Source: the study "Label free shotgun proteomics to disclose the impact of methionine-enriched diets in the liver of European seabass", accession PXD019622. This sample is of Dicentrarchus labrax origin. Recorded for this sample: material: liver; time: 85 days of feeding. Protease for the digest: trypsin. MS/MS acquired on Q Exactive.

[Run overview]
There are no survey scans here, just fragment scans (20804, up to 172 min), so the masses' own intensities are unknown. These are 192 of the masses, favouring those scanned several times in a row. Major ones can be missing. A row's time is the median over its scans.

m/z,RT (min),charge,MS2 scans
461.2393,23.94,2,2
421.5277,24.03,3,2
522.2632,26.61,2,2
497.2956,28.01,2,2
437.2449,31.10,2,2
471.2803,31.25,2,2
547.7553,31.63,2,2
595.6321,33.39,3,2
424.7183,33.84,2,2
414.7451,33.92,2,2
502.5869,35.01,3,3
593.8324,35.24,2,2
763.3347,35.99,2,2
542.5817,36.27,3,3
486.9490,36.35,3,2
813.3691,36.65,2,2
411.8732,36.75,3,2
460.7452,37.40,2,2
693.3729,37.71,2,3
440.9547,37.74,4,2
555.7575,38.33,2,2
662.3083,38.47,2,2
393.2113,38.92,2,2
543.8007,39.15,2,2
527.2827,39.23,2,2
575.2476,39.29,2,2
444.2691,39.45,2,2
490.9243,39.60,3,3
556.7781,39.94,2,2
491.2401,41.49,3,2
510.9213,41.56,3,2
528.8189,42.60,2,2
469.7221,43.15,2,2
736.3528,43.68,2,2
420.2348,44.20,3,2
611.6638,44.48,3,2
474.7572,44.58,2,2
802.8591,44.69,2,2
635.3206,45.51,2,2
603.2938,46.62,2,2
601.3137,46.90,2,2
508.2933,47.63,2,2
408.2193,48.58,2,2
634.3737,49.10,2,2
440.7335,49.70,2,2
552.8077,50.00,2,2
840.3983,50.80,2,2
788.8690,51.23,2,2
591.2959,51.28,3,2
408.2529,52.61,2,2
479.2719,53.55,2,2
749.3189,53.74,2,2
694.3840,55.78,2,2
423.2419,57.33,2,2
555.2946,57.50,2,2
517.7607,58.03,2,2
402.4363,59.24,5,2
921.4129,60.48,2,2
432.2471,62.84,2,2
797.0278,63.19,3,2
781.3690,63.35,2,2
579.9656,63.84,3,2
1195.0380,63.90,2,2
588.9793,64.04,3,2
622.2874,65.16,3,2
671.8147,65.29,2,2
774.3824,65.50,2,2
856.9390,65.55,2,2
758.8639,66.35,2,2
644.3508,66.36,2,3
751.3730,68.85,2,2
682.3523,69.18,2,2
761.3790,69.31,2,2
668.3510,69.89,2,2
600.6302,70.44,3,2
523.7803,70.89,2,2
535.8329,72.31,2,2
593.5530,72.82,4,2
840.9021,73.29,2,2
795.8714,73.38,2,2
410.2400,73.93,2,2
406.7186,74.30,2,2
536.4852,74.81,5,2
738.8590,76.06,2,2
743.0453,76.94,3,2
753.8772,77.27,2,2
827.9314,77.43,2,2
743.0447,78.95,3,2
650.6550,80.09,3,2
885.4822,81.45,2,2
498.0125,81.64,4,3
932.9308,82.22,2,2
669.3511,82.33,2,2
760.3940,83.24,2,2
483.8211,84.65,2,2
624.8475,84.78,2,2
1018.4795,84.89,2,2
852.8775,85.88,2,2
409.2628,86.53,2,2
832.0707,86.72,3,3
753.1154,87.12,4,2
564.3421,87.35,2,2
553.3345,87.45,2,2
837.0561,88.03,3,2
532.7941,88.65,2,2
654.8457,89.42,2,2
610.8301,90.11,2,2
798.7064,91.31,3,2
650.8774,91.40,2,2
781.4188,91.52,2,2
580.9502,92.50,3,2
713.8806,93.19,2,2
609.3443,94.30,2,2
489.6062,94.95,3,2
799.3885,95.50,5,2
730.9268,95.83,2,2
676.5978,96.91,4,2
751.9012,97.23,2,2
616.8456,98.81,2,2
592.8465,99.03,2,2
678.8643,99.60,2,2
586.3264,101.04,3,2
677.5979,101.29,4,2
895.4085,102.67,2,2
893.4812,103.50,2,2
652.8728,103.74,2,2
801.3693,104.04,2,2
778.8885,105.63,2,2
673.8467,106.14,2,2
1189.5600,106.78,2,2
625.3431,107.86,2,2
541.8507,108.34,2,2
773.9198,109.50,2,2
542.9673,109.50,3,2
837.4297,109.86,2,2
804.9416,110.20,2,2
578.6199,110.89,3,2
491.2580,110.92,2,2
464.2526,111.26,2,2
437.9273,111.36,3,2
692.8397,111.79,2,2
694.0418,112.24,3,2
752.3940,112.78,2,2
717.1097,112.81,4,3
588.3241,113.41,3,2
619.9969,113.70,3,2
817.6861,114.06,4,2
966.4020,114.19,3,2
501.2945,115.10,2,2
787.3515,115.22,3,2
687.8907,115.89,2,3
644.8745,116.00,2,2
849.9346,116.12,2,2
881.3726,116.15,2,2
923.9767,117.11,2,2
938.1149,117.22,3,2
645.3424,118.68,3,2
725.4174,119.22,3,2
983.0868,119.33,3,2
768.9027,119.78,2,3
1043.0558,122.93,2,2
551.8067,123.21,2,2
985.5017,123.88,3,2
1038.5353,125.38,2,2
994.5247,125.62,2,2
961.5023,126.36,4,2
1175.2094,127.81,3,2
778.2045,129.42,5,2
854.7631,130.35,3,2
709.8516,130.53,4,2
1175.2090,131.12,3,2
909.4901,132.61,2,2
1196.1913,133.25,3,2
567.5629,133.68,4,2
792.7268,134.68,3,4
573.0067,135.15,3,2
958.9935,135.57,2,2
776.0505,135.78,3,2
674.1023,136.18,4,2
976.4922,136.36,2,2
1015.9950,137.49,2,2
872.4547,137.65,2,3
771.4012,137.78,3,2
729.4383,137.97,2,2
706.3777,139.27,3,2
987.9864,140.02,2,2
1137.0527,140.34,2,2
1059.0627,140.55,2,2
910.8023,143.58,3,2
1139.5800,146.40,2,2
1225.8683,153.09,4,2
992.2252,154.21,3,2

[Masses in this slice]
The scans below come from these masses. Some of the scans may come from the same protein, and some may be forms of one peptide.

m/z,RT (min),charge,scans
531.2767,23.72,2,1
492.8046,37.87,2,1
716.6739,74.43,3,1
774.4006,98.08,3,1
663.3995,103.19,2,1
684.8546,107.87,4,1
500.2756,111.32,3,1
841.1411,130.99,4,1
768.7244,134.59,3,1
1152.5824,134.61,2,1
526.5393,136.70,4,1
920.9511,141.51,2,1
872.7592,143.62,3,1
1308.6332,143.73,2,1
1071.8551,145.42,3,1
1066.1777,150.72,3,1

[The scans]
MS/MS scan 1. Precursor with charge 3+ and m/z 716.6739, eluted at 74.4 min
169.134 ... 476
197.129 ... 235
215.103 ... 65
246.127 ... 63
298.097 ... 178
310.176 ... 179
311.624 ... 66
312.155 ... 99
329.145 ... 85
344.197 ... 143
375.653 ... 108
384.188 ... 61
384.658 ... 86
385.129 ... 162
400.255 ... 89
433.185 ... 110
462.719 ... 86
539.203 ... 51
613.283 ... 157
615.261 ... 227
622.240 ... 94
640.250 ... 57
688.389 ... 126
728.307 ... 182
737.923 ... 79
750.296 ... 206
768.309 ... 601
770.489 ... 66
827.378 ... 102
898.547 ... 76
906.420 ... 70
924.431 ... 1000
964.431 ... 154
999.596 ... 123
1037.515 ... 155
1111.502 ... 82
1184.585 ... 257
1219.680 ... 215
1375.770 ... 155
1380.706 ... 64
Interpretation: C(+57.02)HSPGTQPVFLPVDSTDYK
Chance of being right: 99%
Protein: Fatty acid synthase (A0A8C4H7N3)
Annotated peaks: y2 +YK = 310.176 | y5 +STD = 613.283 | y6 +D = 728.307 | y7 +V = 827.378 | y8 +P = 924.431 | y8 2+ = 462.719 | y9 +L = 1037.515 | y10 +F = 1184.585 | y12 +PV = 1380.706 | b2 +C(+57.02)H = 298.097 | b3 +S = 385.129 | b5 +PG = 539.203 | b6 +T = 640.250 | b7 +Q = 768.309 | b7 2+ = 384.658 | b8 2+ +P = 433.185 | b9 +V = 964.431 | b10 +F = 1111.502 | y8-H2O = 906.420 | b6-H2O = 622.240 | b6-H2O 2+ = 311.624 | b7-H2O = 750.296 | b7-H2O 2+ = 375.653 | int. PV-CO = 169.134 | int. PV = 197.129 | int. PVD = 312.155 | int. PVF = 344.197 | int. PGTQ = 384.188 | int. PVDSTD = 615.261
Apparently also in the isolation window: VDNAC(+57.02)LVGVGYTQTLRPGVK (3+), giving b2 = 215.103 | b3 = 329.145 | y4 = 400.255 | y7 = 770.489 | y8 = 898.547 | y9 = 999.596 | y11 = 1219.680 | y13 = 1375.770

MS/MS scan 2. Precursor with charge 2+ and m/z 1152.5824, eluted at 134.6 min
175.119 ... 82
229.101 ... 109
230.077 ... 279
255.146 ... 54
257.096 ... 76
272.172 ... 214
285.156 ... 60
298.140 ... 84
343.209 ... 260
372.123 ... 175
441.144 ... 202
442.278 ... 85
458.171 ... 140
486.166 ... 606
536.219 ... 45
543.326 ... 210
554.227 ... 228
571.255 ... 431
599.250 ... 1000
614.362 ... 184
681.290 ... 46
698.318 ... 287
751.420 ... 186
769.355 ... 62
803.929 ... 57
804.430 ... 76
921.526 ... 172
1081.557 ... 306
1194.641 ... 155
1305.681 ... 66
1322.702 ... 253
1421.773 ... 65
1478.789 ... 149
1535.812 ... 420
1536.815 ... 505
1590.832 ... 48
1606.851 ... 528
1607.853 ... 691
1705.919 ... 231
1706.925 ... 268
Interpretation: C(+39.99)LDNIVAGGVQIC(+57.02)GLHATVAPR
Chance of being right: 75%
Other contenders: anything else (prob. 25%)
Protein: Fatty acid synthase (A0A8C4H7N3), if the peptide is right
Annotated peaks: y1 +R = 175.119 | y2 +P = 272.172 | y3 +A = 343.209 | y4 +V = 442.278 | y5 +T = 543.326 | y6 +A = 614.362 | y7 +H = 751.420 | y9 +GL = 921.526 | y10 +C(+57.02) = 1081.557 | y11 +I = 1194.641 | y12 +Q = 1322.702 | y13 +V = 1421.773 | y14 +G = 1478.789 | y15 +G = 1535.812 | y16 +A = 1606.851 | y16 2+ = 803.929 | y17 +V = 1705.919 | b2 +C(+39.99)L = 257.096 | b3 +D = 372.123 | b4 +N = 486.166 | b5 +I = 599.250 | b6 +V = 698.318 | b7 +A = 769.355 | y2-NH3 = 255.146 | y12-NH3 = 1305.681 | b6-NH3 = 681.290 | a2 = 229.101 | a4 = 458.171 | a5 = 571.255 | int. DN = 230.077 | int. GVQ = 285.156 | y16 2+ 13C = 804.430 | y15 13C = 1536.815 | y16 13C = 1607.853 | y17 13C = 1706.925

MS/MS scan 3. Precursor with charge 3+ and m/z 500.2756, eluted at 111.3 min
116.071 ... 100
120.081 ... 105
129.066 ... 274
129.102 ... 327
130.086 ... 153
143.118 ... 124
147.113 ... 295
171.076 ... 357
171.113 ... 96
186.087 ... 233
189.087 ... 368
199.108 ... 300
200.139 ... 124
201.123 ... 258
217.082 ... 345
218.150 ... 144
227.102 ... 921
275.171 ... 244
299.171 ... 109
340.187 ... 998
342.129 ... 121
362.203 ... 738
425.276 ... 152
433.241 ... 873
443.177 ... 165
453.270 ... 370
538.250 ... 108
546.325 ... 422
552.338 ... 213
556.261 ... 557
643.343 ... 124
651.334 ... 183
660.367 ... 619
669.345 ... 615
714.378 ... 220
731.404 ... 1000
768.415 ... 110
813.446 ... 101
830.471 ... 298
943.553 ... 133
Interpretation: TDPELLVANLASGAK
Chance of being right: 99%
Protein: Fatty acid synthase (A0A8C4H7N3)
Annotated peaks: y1 +K = 147.113 | y2 +A = 218.150 | y3 +G = 275.171 | y4 +S = 362.203 | y5 +A = 433.241 | y6 +L = 546.325 | y7 +N = 660.367 | y8 +A = 731.404 | y9 +V = 830.471 | y10 +L = 943.553 | b2 +TD = 217.082 | b4 +PE = 443.177 | b5 +L = 556.261 | b6 +L = 669.345 | b7 +V = 768.415 | y1-H2O = 129.102 | y1-NH3 = 130.086 | y2-H2O = 200.139 | y2-NH3 = 201.123 | y7-NH3 = 643.343 | y8-NH3 = 714.378 | y9-NH3 = 813.446 | b5-H2O = 538.250 | b6-H2O = 651.334 | a2 = 189.087 | int. GA = 129.066 | int. VA-CO = 143.118 | int. VA = 171.113 | int. AN = 186.087 | int. PE-CO = 199.108 | int. PE = 227.102 | int. ANL = 299.171 | int. PEL = 340.187 | int. DPE = 342.129 | int. PELL = 453.270 | int. PELLV = 552.338

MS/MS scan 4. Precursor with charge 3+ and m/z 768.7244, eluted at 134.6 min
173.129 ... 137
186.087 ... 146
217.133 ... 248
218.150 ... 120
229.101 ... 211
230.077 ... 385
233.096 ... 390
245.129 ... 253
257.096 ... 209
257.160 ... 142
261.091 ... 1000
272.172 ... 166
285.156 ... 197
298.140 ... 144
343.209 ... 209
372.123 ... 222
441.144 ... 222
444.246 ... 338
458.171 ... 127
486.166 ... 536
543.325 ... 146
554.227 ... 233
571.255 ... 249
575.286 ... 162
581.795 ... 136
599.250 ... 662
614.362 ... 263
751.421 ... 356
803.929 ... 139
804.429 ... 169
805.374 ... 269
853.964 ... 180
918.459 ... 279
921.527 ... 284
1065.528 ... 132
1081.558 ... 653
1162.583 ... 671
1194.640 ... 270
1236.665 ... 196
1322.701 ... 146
Interpretation: C(+39.99)LDNIVAGGVQIC(+57.02)GLHATVAPR
Chance of being right: 75%
Other contenders: anything else (prob. 25%)
Protein: Fatty acid synthase (A0A8C4H7N3), if the peptide is right
Annotated peaks: y2 +PR = 272.172 | y3 +A = 343.209 | y5 +TV = 543.325 | y6 +A = 614.362 | y7 +H = 751.421 | y9 +GL = 921.527 | y10 +C(+57.02) = 1081.558 | y11 +I = 1194.640 | y12 +Q = 1322.701 | y16 2+ = 803.929 | b2 +C(+39.99)L = 257.096 | b3 +D = 372.123 | b4 +N = 486.166 | b5 +I = 599.250 | b21 2+ = 1065.528 | a2 = 229.101 | a4 = 458.171 | a5 = 571.255 | int. AGG = 186.087 | int. DN = 230.077 | int. GVQ = 285.156 | y16 2+ 13C = 804.429

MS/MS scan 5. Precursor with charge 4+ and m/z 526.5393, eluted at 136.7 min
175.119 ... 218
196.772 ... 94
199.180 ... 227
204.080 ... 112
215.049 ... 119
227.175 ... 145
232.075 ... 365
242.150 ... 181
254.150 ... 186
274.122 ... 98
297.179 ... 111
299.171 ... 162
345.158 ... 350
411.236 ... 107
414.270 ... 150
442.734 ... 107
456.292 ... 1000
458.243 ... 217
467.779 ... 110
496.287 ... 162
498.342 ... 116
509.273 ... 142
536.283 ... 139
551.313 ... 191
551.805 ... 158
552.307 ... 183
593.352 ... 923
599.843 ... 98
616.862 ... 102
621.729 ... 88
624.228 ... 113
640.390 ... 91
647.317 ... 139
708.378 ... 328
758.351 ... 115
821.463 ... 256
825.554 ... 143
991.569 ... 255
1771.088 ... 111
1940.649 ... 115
Interpretation: AC(+57.02)LLQDGLLQGLLDHPALR
Chance of being right: 99%
Protein: Fatty acid synthase (A0A8C4H7N3)
Annotated peaks: y1 +R = 175.119 | y4 +PAL = 456.292 | y5 +H = 593.352 | y5 2+ = 297.179 | y6 +D = 708.378 | y7 +L = 821.463 | y7 2+ = 411.236 | y8 2+ +L = 467.779 | y9 +G = 991.569 | y9 2+ = 496.287 | y11 2+ +LQ = 616.862 | b2 +AC(+57.02) = 232.075 | b3 +L = 345.158 | b4 +L = 458.243 | b7 +QDG = 758.351 | y10-H2O 2+ = 551.313 | y10-NH3 2+ = 551.805 | a2 = 204.080 | int. LL-CO = 199.180 | int. LL = 227.175 | int. LQ = 242.150 | int. C(+57.02)L = 274.122 | int. LQG = 299.171 | y10-NH3 2+ 13C = 552.307

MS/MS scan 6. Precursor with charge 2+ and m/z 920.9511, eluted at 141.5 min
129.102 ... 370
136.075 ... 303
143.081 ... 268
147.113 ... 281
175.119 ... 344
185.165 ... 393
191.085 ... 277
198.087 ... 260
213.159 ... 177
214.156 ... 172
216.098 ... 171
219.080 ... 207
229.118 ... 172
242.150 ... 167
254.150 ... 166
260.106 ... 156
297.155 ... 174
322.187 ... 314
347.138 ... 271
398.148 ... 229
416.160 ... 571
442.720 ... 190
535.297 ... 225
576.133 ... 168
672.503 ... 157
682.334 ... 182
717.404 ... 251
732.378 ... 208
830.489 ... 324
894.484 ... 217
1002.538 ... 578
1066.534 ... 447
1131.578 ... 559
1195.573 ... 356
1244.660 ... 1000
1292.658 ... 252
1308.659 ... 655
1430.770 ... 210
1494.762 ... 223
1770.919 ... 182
Interpretation: SMQSVLEGDLVM(+15.99)NVFR
Chance of being right: 99%
Protein: Fatty acid synthase (A0A8C4H7N3)
Annotated peaks: y1 +R = 175.119 | y2 +F = 322.187 | y4 +NV = 535.297 | y5 +M(+15.99) = 682.334 | y7 +LV = 894.484 | y9 +GD = 1066.534 | y10 +E = 1195.573 | y11 +L = 1308.659 | y13 +SV = 1494.762 | b2 +SM = 219.080 | b3 +Q = 347.138 | y6-CH4SO = 717.404 | y7-CH4SO = 830.489 | y9-CH4SO = 1002.538 | y10-CH4SO = 1131.578 | y11-CH4SO = 1244.660 | y13-CH4SO = 1430.770 | b4-H2O = 416.160 | a2 = 191.085

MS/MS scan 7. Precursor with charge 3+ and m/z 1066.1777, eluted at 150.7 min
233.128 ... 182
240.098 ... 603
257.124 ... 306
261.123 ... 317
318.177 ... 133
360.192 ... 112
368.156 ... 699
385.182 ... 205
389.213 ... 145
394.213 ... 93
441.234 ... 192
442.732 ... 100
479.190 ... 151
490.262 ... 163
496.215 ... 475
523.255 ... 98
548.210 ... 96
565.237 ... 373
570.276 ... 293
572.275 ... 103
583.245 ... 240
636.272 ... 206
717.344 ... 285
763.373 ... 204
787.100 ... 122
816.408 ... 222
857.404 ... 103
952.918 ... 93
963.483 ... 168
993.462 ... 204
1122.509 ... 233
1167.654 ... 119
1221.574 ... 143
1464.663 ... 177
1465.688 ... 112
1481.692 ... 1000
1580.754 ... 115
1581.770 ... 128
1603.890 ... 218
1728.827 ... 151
Interpretation: (-17.03)-QQQQSAPTLEEFVFVPYVETEC(+57.02)LTANGK
Chance of being right: 90%
Protein: Fatty acid synthase (A0A8C4H7N3)
Annotated peaks: y3 +NGK = 318.177 | y4 +A = 389.213 | y5 +T = 490.262 | y7 +C(+57.02)L = 763.373 | y9 +TE = 993.462 | y10 +E = 1122.509 | y11 +V = 1221.574 | y13 +PY = 1481.692 | y14 +V = 1580.754 | b2 +(-17.03)-QQ = 240.098 | b3 +Q = 368.156 | b4 +Q = 496.215 | b5 +S = 583.245 | y13-NH3 = 1464.663 | b4-NH3 = 479.190 | b5-H2O = 565.237 | b6-H2O = 636.272 | int. PY-CO = 233.128 | int. QQ = 257.124 | int. PY = 261.123 | int. VPY = 360.192 | int. QQQ = 385.182 | int. FVF = 394.213 | int. PTLE = 441.234 | int. EFVF = 523.255 | int. PTLEE = 570.276 | int. PTLEEF = 717.344 | y14 13C = 1581.770

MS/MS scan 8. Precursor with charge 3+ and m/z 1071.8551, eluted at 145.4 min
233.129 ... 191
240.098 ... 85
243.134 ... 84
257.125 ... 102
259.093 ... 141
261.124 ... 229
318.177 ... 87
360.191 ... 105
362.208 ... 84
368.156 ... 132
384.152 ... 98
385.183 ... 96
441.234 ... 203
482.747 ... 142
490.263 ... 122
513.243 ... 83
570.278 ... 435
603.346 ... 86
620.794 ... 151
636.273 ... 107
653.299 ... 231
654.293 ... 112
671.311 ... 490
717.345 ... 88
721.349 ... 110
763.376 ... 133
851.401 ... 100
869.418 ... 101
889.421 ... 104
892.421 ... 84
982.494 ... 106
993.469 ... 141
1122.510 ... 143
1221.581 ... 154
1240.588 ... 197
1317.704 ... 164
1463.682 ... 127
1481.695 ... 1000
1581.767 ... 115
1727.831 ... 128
Relative to scan 7, the neutral mass is about 17.03 Da heavier. Recurring here: scan 7's y3, y5, y7, y9, y10, y11 and y13. Moved by the same mass: that scan's b2 to 257.125, b3 to 385.183, b4 to 513.243.
Interpretation: QQQQSAPTLEEFVFVPYVETEC(+57.02)LTANGK
Chance of being right: 99%
Protein: Fatty acid synthase (A0A8C4H7N3)
Annotated peaks: y3 +NGK = 318.177 | y5 +TA = 490.263 | y6 +L = 603.346 | y7 +C(+57.02) = 763.376 | y8 +E = 892.421 | y9 +T = 993.469 | y10 +E = 1122.510 | y11 +V = 1221.581 | y13 +PY = 1481.695 | y15 +FV = 1727.831 | b2 +QQ = 257.125 | b3 +Q = 385.183 | b4 +Q = 513.243 | b6 +SA = 671.311 | b8 +PT = 869.418 | b9 +L = 982.494 | b11 +EE = 1240.588 | y13-H2O = 1463.682 | b2-NH3 = 240.098 | b3-NH3 = 368.156 | b6-H2O = 653.299 | b8-H2O = 851.401 | int. PY-CO = 233.129 | int. LE = 243.134 | int. EE = 259.093 | int. PY = 261.124 | int. VPY = 360.191 | int. PTLE = 441.234 | int. PTLEE = 570.278 | int. PTLEEF = 717.345

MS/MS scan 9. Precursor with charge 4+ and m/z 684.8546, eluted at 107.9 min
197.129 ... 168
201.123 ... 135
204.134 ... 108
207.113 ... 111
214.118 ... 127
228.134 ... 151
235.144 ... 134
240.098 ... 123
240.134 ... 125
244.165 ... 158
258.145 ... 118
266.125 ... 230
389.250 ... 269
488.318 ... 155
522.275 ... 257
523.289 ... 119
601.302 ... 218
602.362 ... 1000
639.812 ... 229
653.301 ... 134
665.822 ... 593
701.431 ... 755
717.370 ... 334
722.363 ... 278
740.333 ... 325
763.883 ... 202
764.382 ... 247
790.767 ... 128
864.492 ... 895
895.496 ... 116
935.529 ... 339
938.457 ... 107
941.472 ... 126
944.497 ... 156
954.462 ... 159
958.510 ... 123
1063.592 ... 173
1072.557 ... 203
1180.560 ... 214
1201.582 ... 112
Interpretation: HQLITHDLNEELTEQAYVNVLTR
Chance of being right: 99%
Protein: Fatty acid synthase (A0A8C4H7N3)
Annotated peaks: y3 +LTR = 389.250 | y4 +V = 488.318 | y5 +N = 602.362 | y6 +V = 701.431 | y7 +Y = 864.492 | y8 +A = 935.529 | y9 +Q = 1063.592 | b2 +HQ = 266.125 | b8 = 958.510 | b9 +N = 1072.557 | b10 2+ +E = 601.302 | b11 2+ +E = 665.822 | b12 2+ +L = 722.363 | y9-H2O 2+ = 523.289 | b13-H2O 2+ = 763.883 | b13-NH3 2+ = 764.382 | int. VN = 214.118 | int. LN = 228.134

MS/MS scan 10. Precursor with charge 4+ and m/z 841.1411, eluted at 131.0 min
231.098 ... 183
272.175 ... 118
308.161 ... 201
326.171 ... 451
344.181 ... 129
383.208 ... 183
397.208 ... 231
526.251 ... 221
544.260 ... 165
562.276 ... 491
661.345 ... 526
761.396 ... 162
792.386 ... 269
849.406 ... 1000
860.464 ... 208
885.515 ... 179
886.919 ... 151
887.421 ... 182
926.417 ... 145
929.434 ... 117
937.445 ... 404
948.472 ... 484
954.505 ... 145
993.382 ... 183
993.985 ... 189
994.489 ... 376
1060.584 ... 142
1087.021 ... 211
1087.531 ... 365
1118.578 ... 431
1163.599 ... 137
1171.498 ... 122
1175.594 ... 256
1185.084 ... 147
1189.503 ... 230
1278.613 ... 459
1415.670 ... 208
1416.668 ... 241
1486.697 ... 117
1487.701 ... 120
Interpretation: ETIAESSDC(+57.02)PVWLTASQAHC(+57.02)GIVGMVNC(+57.02)LR
Chance of being right: 99%
Protein: Fatty acid synthase (A0A8C4H7N3)
Annotated peaks: y4 = 562.276 | y5 +V = 661.345 | y6 +M = 792.386 | y7 +G = 849.406 | y8 +V = 948.472 | y10 +GI = 1118.578 | y11 +C(+57.02) = 1278.613 | y12 +H = 1415.670 | y13 +A = 1486.697 | y16 2+ +ASQ = 886.919 | y17 2+ +T = 937.445 | y18 2+ +L = 993.985 | y19 2+ +W = 1087.021 | y21 2+ +PV = 1185.084 | b2 +ET = 231.098 | b3 +I = 344.181 | b5 +AE = 544.260 | b9 = 993.382 | b11 +PV = 1189.503 | b3-H2O = 326.171 | b4-H2O = 397.208 | b5-H2O = 526.251 | b11-H2O = 1171.498 | int. PVW = 383.208 | y16 2+ 13C = 887.421 | y18 2+ 13C = 994.489 | y19 2+ 13C = 1087.531 | y12 13C = 1416.668 | y13 13C = 1487.701

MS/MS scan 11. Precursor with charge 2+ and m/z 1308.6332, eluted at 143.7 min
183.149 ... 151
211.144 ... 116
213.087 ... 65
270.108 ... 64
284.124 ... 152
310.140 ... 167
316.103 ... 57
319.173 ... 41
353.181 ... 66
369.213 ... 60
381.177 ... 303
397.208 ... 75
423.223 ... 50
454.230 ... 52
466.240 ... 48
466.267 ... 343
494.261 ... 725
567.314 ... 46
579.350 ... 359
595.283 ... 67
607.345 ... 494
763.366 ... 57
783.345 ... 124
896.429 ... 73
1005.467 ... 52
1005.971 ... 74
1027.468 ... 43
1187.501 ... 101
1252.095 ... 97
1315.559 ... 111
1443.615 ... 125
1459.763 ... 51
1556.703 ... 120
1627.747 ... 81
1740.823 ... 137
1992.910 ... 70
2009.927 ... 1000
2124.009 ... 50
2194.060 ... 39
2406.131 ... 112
Interpretation: LPPDAIPGDLALQQC(+57.02)MLGMEFSGR
Chance of being right: 99%
Protein: Fatty acid synthase (A0A8C4H7N3)
Annotated peaks: y3 +SGR = 319.173 | y4 +F = 466.240 | y5 +E = 595.283 | y7 +GM = 783.345 | y8 +L = 896.429 | y9 +M = 1027.468 | y10 +C(+57.02) = 1187.501 | y11 +Q = 1315.559 | y12 +Q = 1443.615 | y13 +L = 1556.703 | y14 +A = 1627.747 | y15 +L = 1740.823 | y18 +PGD = 2009.927 | y18 2+ = 1005.467 | y20 +AI = 2194.060 | y22 +PD = 2406.131 | y23 2+ +P = 1252.095 | b2 +LP = 211.144 | b4 +PD = 423.223 | b5 +A = 494.261 | b6 +I = 607.345 | y18-NH3 = 1992.910 | a2 = 183.149 | a5 = 466.267 | a6 = 579.350 | int. PD = 213.087 | int. PGD = 270.108 | int. PDA = 284.124 | int. PPD = 310.140 | int. PPDA = 381.177 | int. PDAI = 397.208 | int. PGDLA = 454.230 | int. PGDLAL = 567.314 | y18 2+ 13C = 1005.971

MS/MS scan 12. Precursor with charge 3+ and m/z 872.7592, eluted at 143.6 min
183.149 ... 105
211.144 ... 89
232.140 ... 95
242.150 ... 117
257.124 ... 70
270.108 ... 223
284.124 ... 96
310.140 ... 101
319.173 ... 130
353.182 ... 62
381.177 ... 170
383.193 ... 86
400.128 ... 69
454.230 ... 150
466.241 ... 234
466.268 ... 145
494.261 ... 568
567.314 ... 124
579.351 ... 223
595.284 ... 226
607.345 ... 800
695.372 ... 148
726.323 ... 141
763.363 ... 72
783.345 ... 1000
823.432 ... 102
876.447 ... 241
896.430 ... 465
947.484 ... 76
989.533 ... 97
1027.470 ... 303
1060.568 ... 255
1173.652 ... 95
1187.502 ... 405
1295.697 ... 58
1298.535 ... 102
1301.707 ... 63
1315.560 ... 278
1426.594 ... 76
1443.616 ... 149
Same neutral mass as scan 11, at another charge and at about the same time. The peaks in common include scan 11's y4, y5, y7, y8, y9, y10, y11 and y12.
Interpretation: LPPDAIPGDLALQQC(+57.02)MLGMEFSGR
Chance of being right: 99%
Protein: Fatty acid synthase (A0A8C4H7N3)
Annotated peaks: y2 +GR = 232.140 | y3 +S = 319.173 | y4 +F = 466.241 | y5 +E = 595.284 | y6 +M = 726.323 | y7 +G = 783.345 | y8 +L = 896.430 | y9 +M = 1027.470 | y10 +C(+57.02) = 1187.502 | y11 +Q = 1315.560 | y12 +Q = 1443.616 | b2 +LP = 211.144 | b5 +PDA = 494.261 | b6 +I = 607.345 | b9 +PGD = 876.447 | b10 +L = 989.533 | b11 +A = 1060.568 | b12 +L = 1173.652 | b13 +Q = 1301.707 | y11-NH3 = 1298.535 | y12-NH3 = 1426.594 | a2 = 183.149 | a5 = 466.268 | a6 = 579.351 | int. LQ = 242.150 | int. QQ = 257.124 | int. PGD = 270.108 | int. PDA = 284.124 | int. PPD = 310.140 | int. PPDA = 381.177 | int. IPGD = 383.193 | int. PGDLA = 454.230 | int. PGDLAL = 567.314

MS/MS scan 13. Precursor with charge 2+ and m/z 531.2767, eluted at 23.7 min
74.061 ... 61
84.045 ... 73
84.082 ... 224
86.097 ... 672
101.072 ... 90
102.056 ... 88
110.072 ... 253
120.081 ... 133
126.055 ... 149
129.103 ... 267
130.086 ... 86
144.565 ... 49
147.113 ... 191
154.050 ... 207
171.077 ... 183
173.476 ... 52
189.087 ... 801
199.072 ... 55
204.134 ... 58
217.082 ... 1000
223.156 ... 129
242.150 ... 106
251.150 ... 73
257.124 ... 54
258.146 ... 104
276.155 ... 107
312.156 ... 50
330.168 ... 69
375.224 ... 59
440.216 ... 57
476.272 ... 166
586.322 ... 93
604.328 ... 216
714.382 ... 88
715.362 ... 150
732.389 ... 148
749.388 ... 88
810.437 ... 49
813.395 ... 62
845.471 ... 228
Interpretation: SELQQTVEK
Chance of being right: 99%
Protein: Fatty acid synthase (A0A8C4H7N3)
Annotated peaks: y1 +K = 147.113 | y2 +E = 276.155 | y3 +V = 375.224 | y4 +T = 476.272 | y5 +Q = 604.328 | y6 +Q = 732.389 | y7 +L = 845.471 | b2 +SE = 217.082 | b3 +L = 330.168 | y1-H2O = 129.103 | y1-NH3 = 130.086 | y2-H2O = 258.146 | y5-H2O = 586.322 | y6-H2O = 714.382 | y6-NH3 = 715.362 | b2-H2O = 199.072 | b3-H2O = 312.156 | b4-H2O = 440.216 | a2 = 189.087 | int. LQ = 242.150 | int. QQ = 257.124 | imm T = 74.061 | imm E-H2O = 84.045 | imm K-NH3 = 84.082 | imm L/I = 86.097 | imm Q = 101.072 | imm E = 102.056

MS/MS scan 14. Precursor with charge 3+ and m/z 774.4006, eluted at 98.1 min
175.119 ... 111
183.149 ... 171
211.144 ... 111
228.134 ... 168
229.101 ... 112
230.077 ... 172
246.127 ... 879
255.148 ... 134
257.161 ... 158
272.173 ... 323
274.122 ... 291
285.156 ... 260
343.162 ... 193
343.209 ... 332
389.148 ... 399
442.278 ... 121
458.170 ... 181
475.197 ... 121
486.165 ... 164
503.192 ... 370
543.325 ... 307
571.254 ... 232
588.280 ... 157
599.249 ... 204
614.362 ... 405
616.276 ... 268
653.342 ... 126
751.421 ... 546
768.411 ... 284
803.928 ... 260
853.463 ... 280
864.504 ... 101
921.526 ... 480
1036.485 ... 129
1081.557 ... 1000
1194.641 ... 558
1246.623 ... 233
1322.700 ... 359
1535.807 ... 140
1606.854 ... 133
Interpretation: C(+57.02)LDNIVAGGVQIC(+57.02)GLHATVAPR
Chance of being right: 99%
Protein: Fatty acid synthase (A0A8C4H7N3)
Annotated peaks: y1 +R = 175.119 | y2 +P = 272.173 | y3 +A = 343.209 | y4 +V = 442.278 | y5 +T = 543.325 | y6 +A = 614.362 | y7 +H = 751.421 | y8 +L = 864.504 | y9 +G = 921.526 | y10 +C(+57.02) = 1081.557 | y11 +I = 1194.641 | y12 +Q = 1322.700 | y15 +GGV = 1535.807 | y15 2+ = 768.411 | y16 +A = 1606.854 | y16 2+ = 803.928 | y17 2+ +V = 853.463 | b2 +C(+57.02)L = 274.122 | b3 +D = 389.148 | b4 +N = 503.192 | b5 +I = 616.276 | y2-NH3 = 255.148 | y12-NH3 2+ = 653.342 | b4-NH3 = 486.165 | b5-NH3 = 599.249 | a2 = 246.127 | a4 = 475.197 | a5 = 588.280 | int. NI = 228.134 | int. DN = 230.077 | int. GVQ = 285.156 | int. LDN = 343.162

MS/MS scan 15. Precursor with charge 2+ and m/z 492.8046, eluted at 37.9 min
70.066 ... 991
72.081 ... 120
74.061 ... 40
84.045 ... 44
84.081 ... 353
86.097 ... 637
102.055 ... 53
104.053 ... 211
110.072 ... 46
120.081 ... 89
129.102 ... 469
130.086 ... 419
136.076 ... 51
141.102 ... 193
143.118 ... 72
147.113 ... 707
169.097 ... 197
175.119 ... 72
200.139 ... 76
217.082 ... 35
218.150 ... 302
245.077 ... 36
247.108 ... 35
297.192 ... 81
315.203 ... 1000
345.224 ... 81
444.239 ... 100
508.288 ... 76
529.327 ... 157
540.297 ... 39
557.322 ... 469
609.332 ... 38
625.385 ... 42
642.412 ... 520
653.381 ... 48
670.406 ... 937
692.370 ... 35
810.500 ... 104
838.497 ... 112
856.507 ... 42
Interpretation: RVMGLLPAK
Chance of being right: 99%
Protein: Fatty acid synthase (A0A8C4H7N3)
Annotated peaks: y1 +K = 147.113 | y2 +A = 218.150 | y3 +P = 315.203 | b4 = 444.239 | b5 +L = 557.322 | b6 +L = 670.406 | b8 +PA = 838.497 | y1-H2O = 129.102 | y1-NH3 = 130.086 | y2-H2O = 200.139 | y3-H2O = 297.192 | b5-NH3 = 540.297 | b6-NH3 = 653.381 | a5 = 529.327 | a6 = 642.412 | a8 = 810.500 | int. PA-CO = 141.102 | int. PA = 169.097 | imm P = 70.066 | imm V = 72.081 | imm K-NH3 = 84.081 | imm L/I = 86.097 | imm M = 104.053

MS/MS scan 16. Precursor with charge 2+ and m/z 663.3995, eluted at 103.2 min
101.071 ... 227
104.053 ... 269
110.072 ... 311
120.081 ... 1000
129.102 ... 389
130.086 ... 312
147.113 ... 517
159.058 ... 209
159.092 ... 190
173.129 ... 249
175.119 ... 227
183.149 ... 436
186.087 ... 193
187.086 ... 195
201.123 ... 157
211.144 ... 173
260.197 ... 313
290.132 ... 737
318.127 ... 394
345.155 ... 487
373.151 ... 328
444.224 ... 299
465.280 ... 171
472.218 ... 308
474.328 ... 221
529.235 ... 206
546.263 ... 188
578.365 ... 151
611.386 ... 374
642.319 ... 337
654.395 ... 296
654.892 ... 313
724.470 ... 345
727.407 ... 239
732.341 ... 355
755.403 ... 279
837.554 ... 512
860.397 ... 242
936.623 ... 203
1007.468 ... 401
Interpretation: QGGFVLLHTLLK
Chance of being right: 99%
Protein: Fatty acid synthase (A0A8C4H7N3)
Annotated peaks: y1 +K = 147.113 | y2 +L = 260.197 | y4 +TL = 474.328 | y5 +H = 611.386 | y6 +L = 724.470 | y7 +L = 837.554 | y8 +V = 936.623 | b2 +QG = 186.087 | y1-H2O = 129.102 | y1-NH3 = 130.086 | b4-NH3 = 373.151 | b5-NH3 = 472.218 | a1 = 101.071 | p-H2O 2+ = 654.395 | p-NH3 2+ = 654.892 | int. LLHT = 465.280 | imm H = 110.072 | imm F = 120.081

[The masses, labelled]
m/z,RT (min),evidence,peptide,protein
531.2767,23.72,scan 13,SELQQTVEK,Fatty acid synthase (A0A8C4H7N3)
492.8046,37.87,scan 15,RVMGLLPAK,Fatty acid synthase (A0A8C4H7N3)
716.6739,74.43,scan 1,C(+57.02)HSPGTQPVFLPVDSTDYK,Fatty acid synthase (A0A8C4H7N3)
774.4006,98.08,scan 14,C(+57.02)LDNIVAGGVQIC(+57.02)GLHATVAPR,Fatty acid synthase (A0A8C4H7N3)
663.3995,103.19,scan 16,QGGFVLLHTLLK,Fatty acid synthase (A0A8C4H7N3)
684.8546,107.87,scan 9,HQLITHDLNEELTEQAYVNVLTR,Fatty acid synthase (A0A8C4H7N3)
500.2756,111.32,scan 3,TDPELLVANLASGAK,Fatty acid synthase (A0A8C4H7N3)
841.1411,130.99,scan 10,ETIAESSDC(+57.02)PVWLTASQAHC(+57.02)GIVGMVNC(+57.02)LR,Fatty acid synthase (A0A8C4H7N3)
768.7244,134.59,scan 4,C(+39.99)LDNIVAGGVQIC(+57.02)GLHATVAPR (uncertain),"Fatty acid synthase (A0A8C4H7N3), if the peptide is right"
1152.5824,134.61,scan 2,C(+39.99)LDNIVAGGVQIC(+57.02)GLHATVAPR (uncertain),"Fatty acid synthase (A0A8C4H7N3), if the peptide is right"
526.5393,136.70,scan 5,AC(+57.02)LLQDGLLQGLLDHPALR,Fatty acid synthase (A0A8C4H7N3)
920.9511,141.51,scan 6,SMQSVLEGDLVM(+15.99)NVFR,Fatty acid synthase (A0A8C4H7N3)
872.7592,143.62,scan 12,LPPDAIPGDLALQQC(+57.02)MLGMEFSGR,Fatty acid synthase (A0A8C4H7N3)
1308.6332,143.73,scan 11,LPPDAIPGDLALQQC(+57.02)MLGMEFSGR,Fatty acid synthase (A0A8C4H7N3)
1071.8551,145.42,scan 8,QQQQSAPTLEEFVFVPYVETEC(+57.02)LTANGK,Fatty acid synthase (A0A8C4H7N3)
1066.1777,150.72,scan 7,(-17.03)-QQQQSAPTLEEFVFVPYVETEC(+57.02)LTANGK,Fatty acid synthase (A0A8C4H7N3)

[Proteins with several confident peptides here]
- Scans 1, 3, 5, 6, 7, 8, 9, 10, 11, 12, 13, 14, 15 and 16: 12 peptides of Fatty acid synthase (A0A8C4H7N3). These scans cover residues 1064-1085, 1087-1114, 1181-1189, 1192-1210, 1311-1337, 1394-1412, 1419-1448, 1479-1494, 1503-1525, 1570-1593 and 1599-1607 of its 2495 residues. Scans 2 and 4 may belong here too.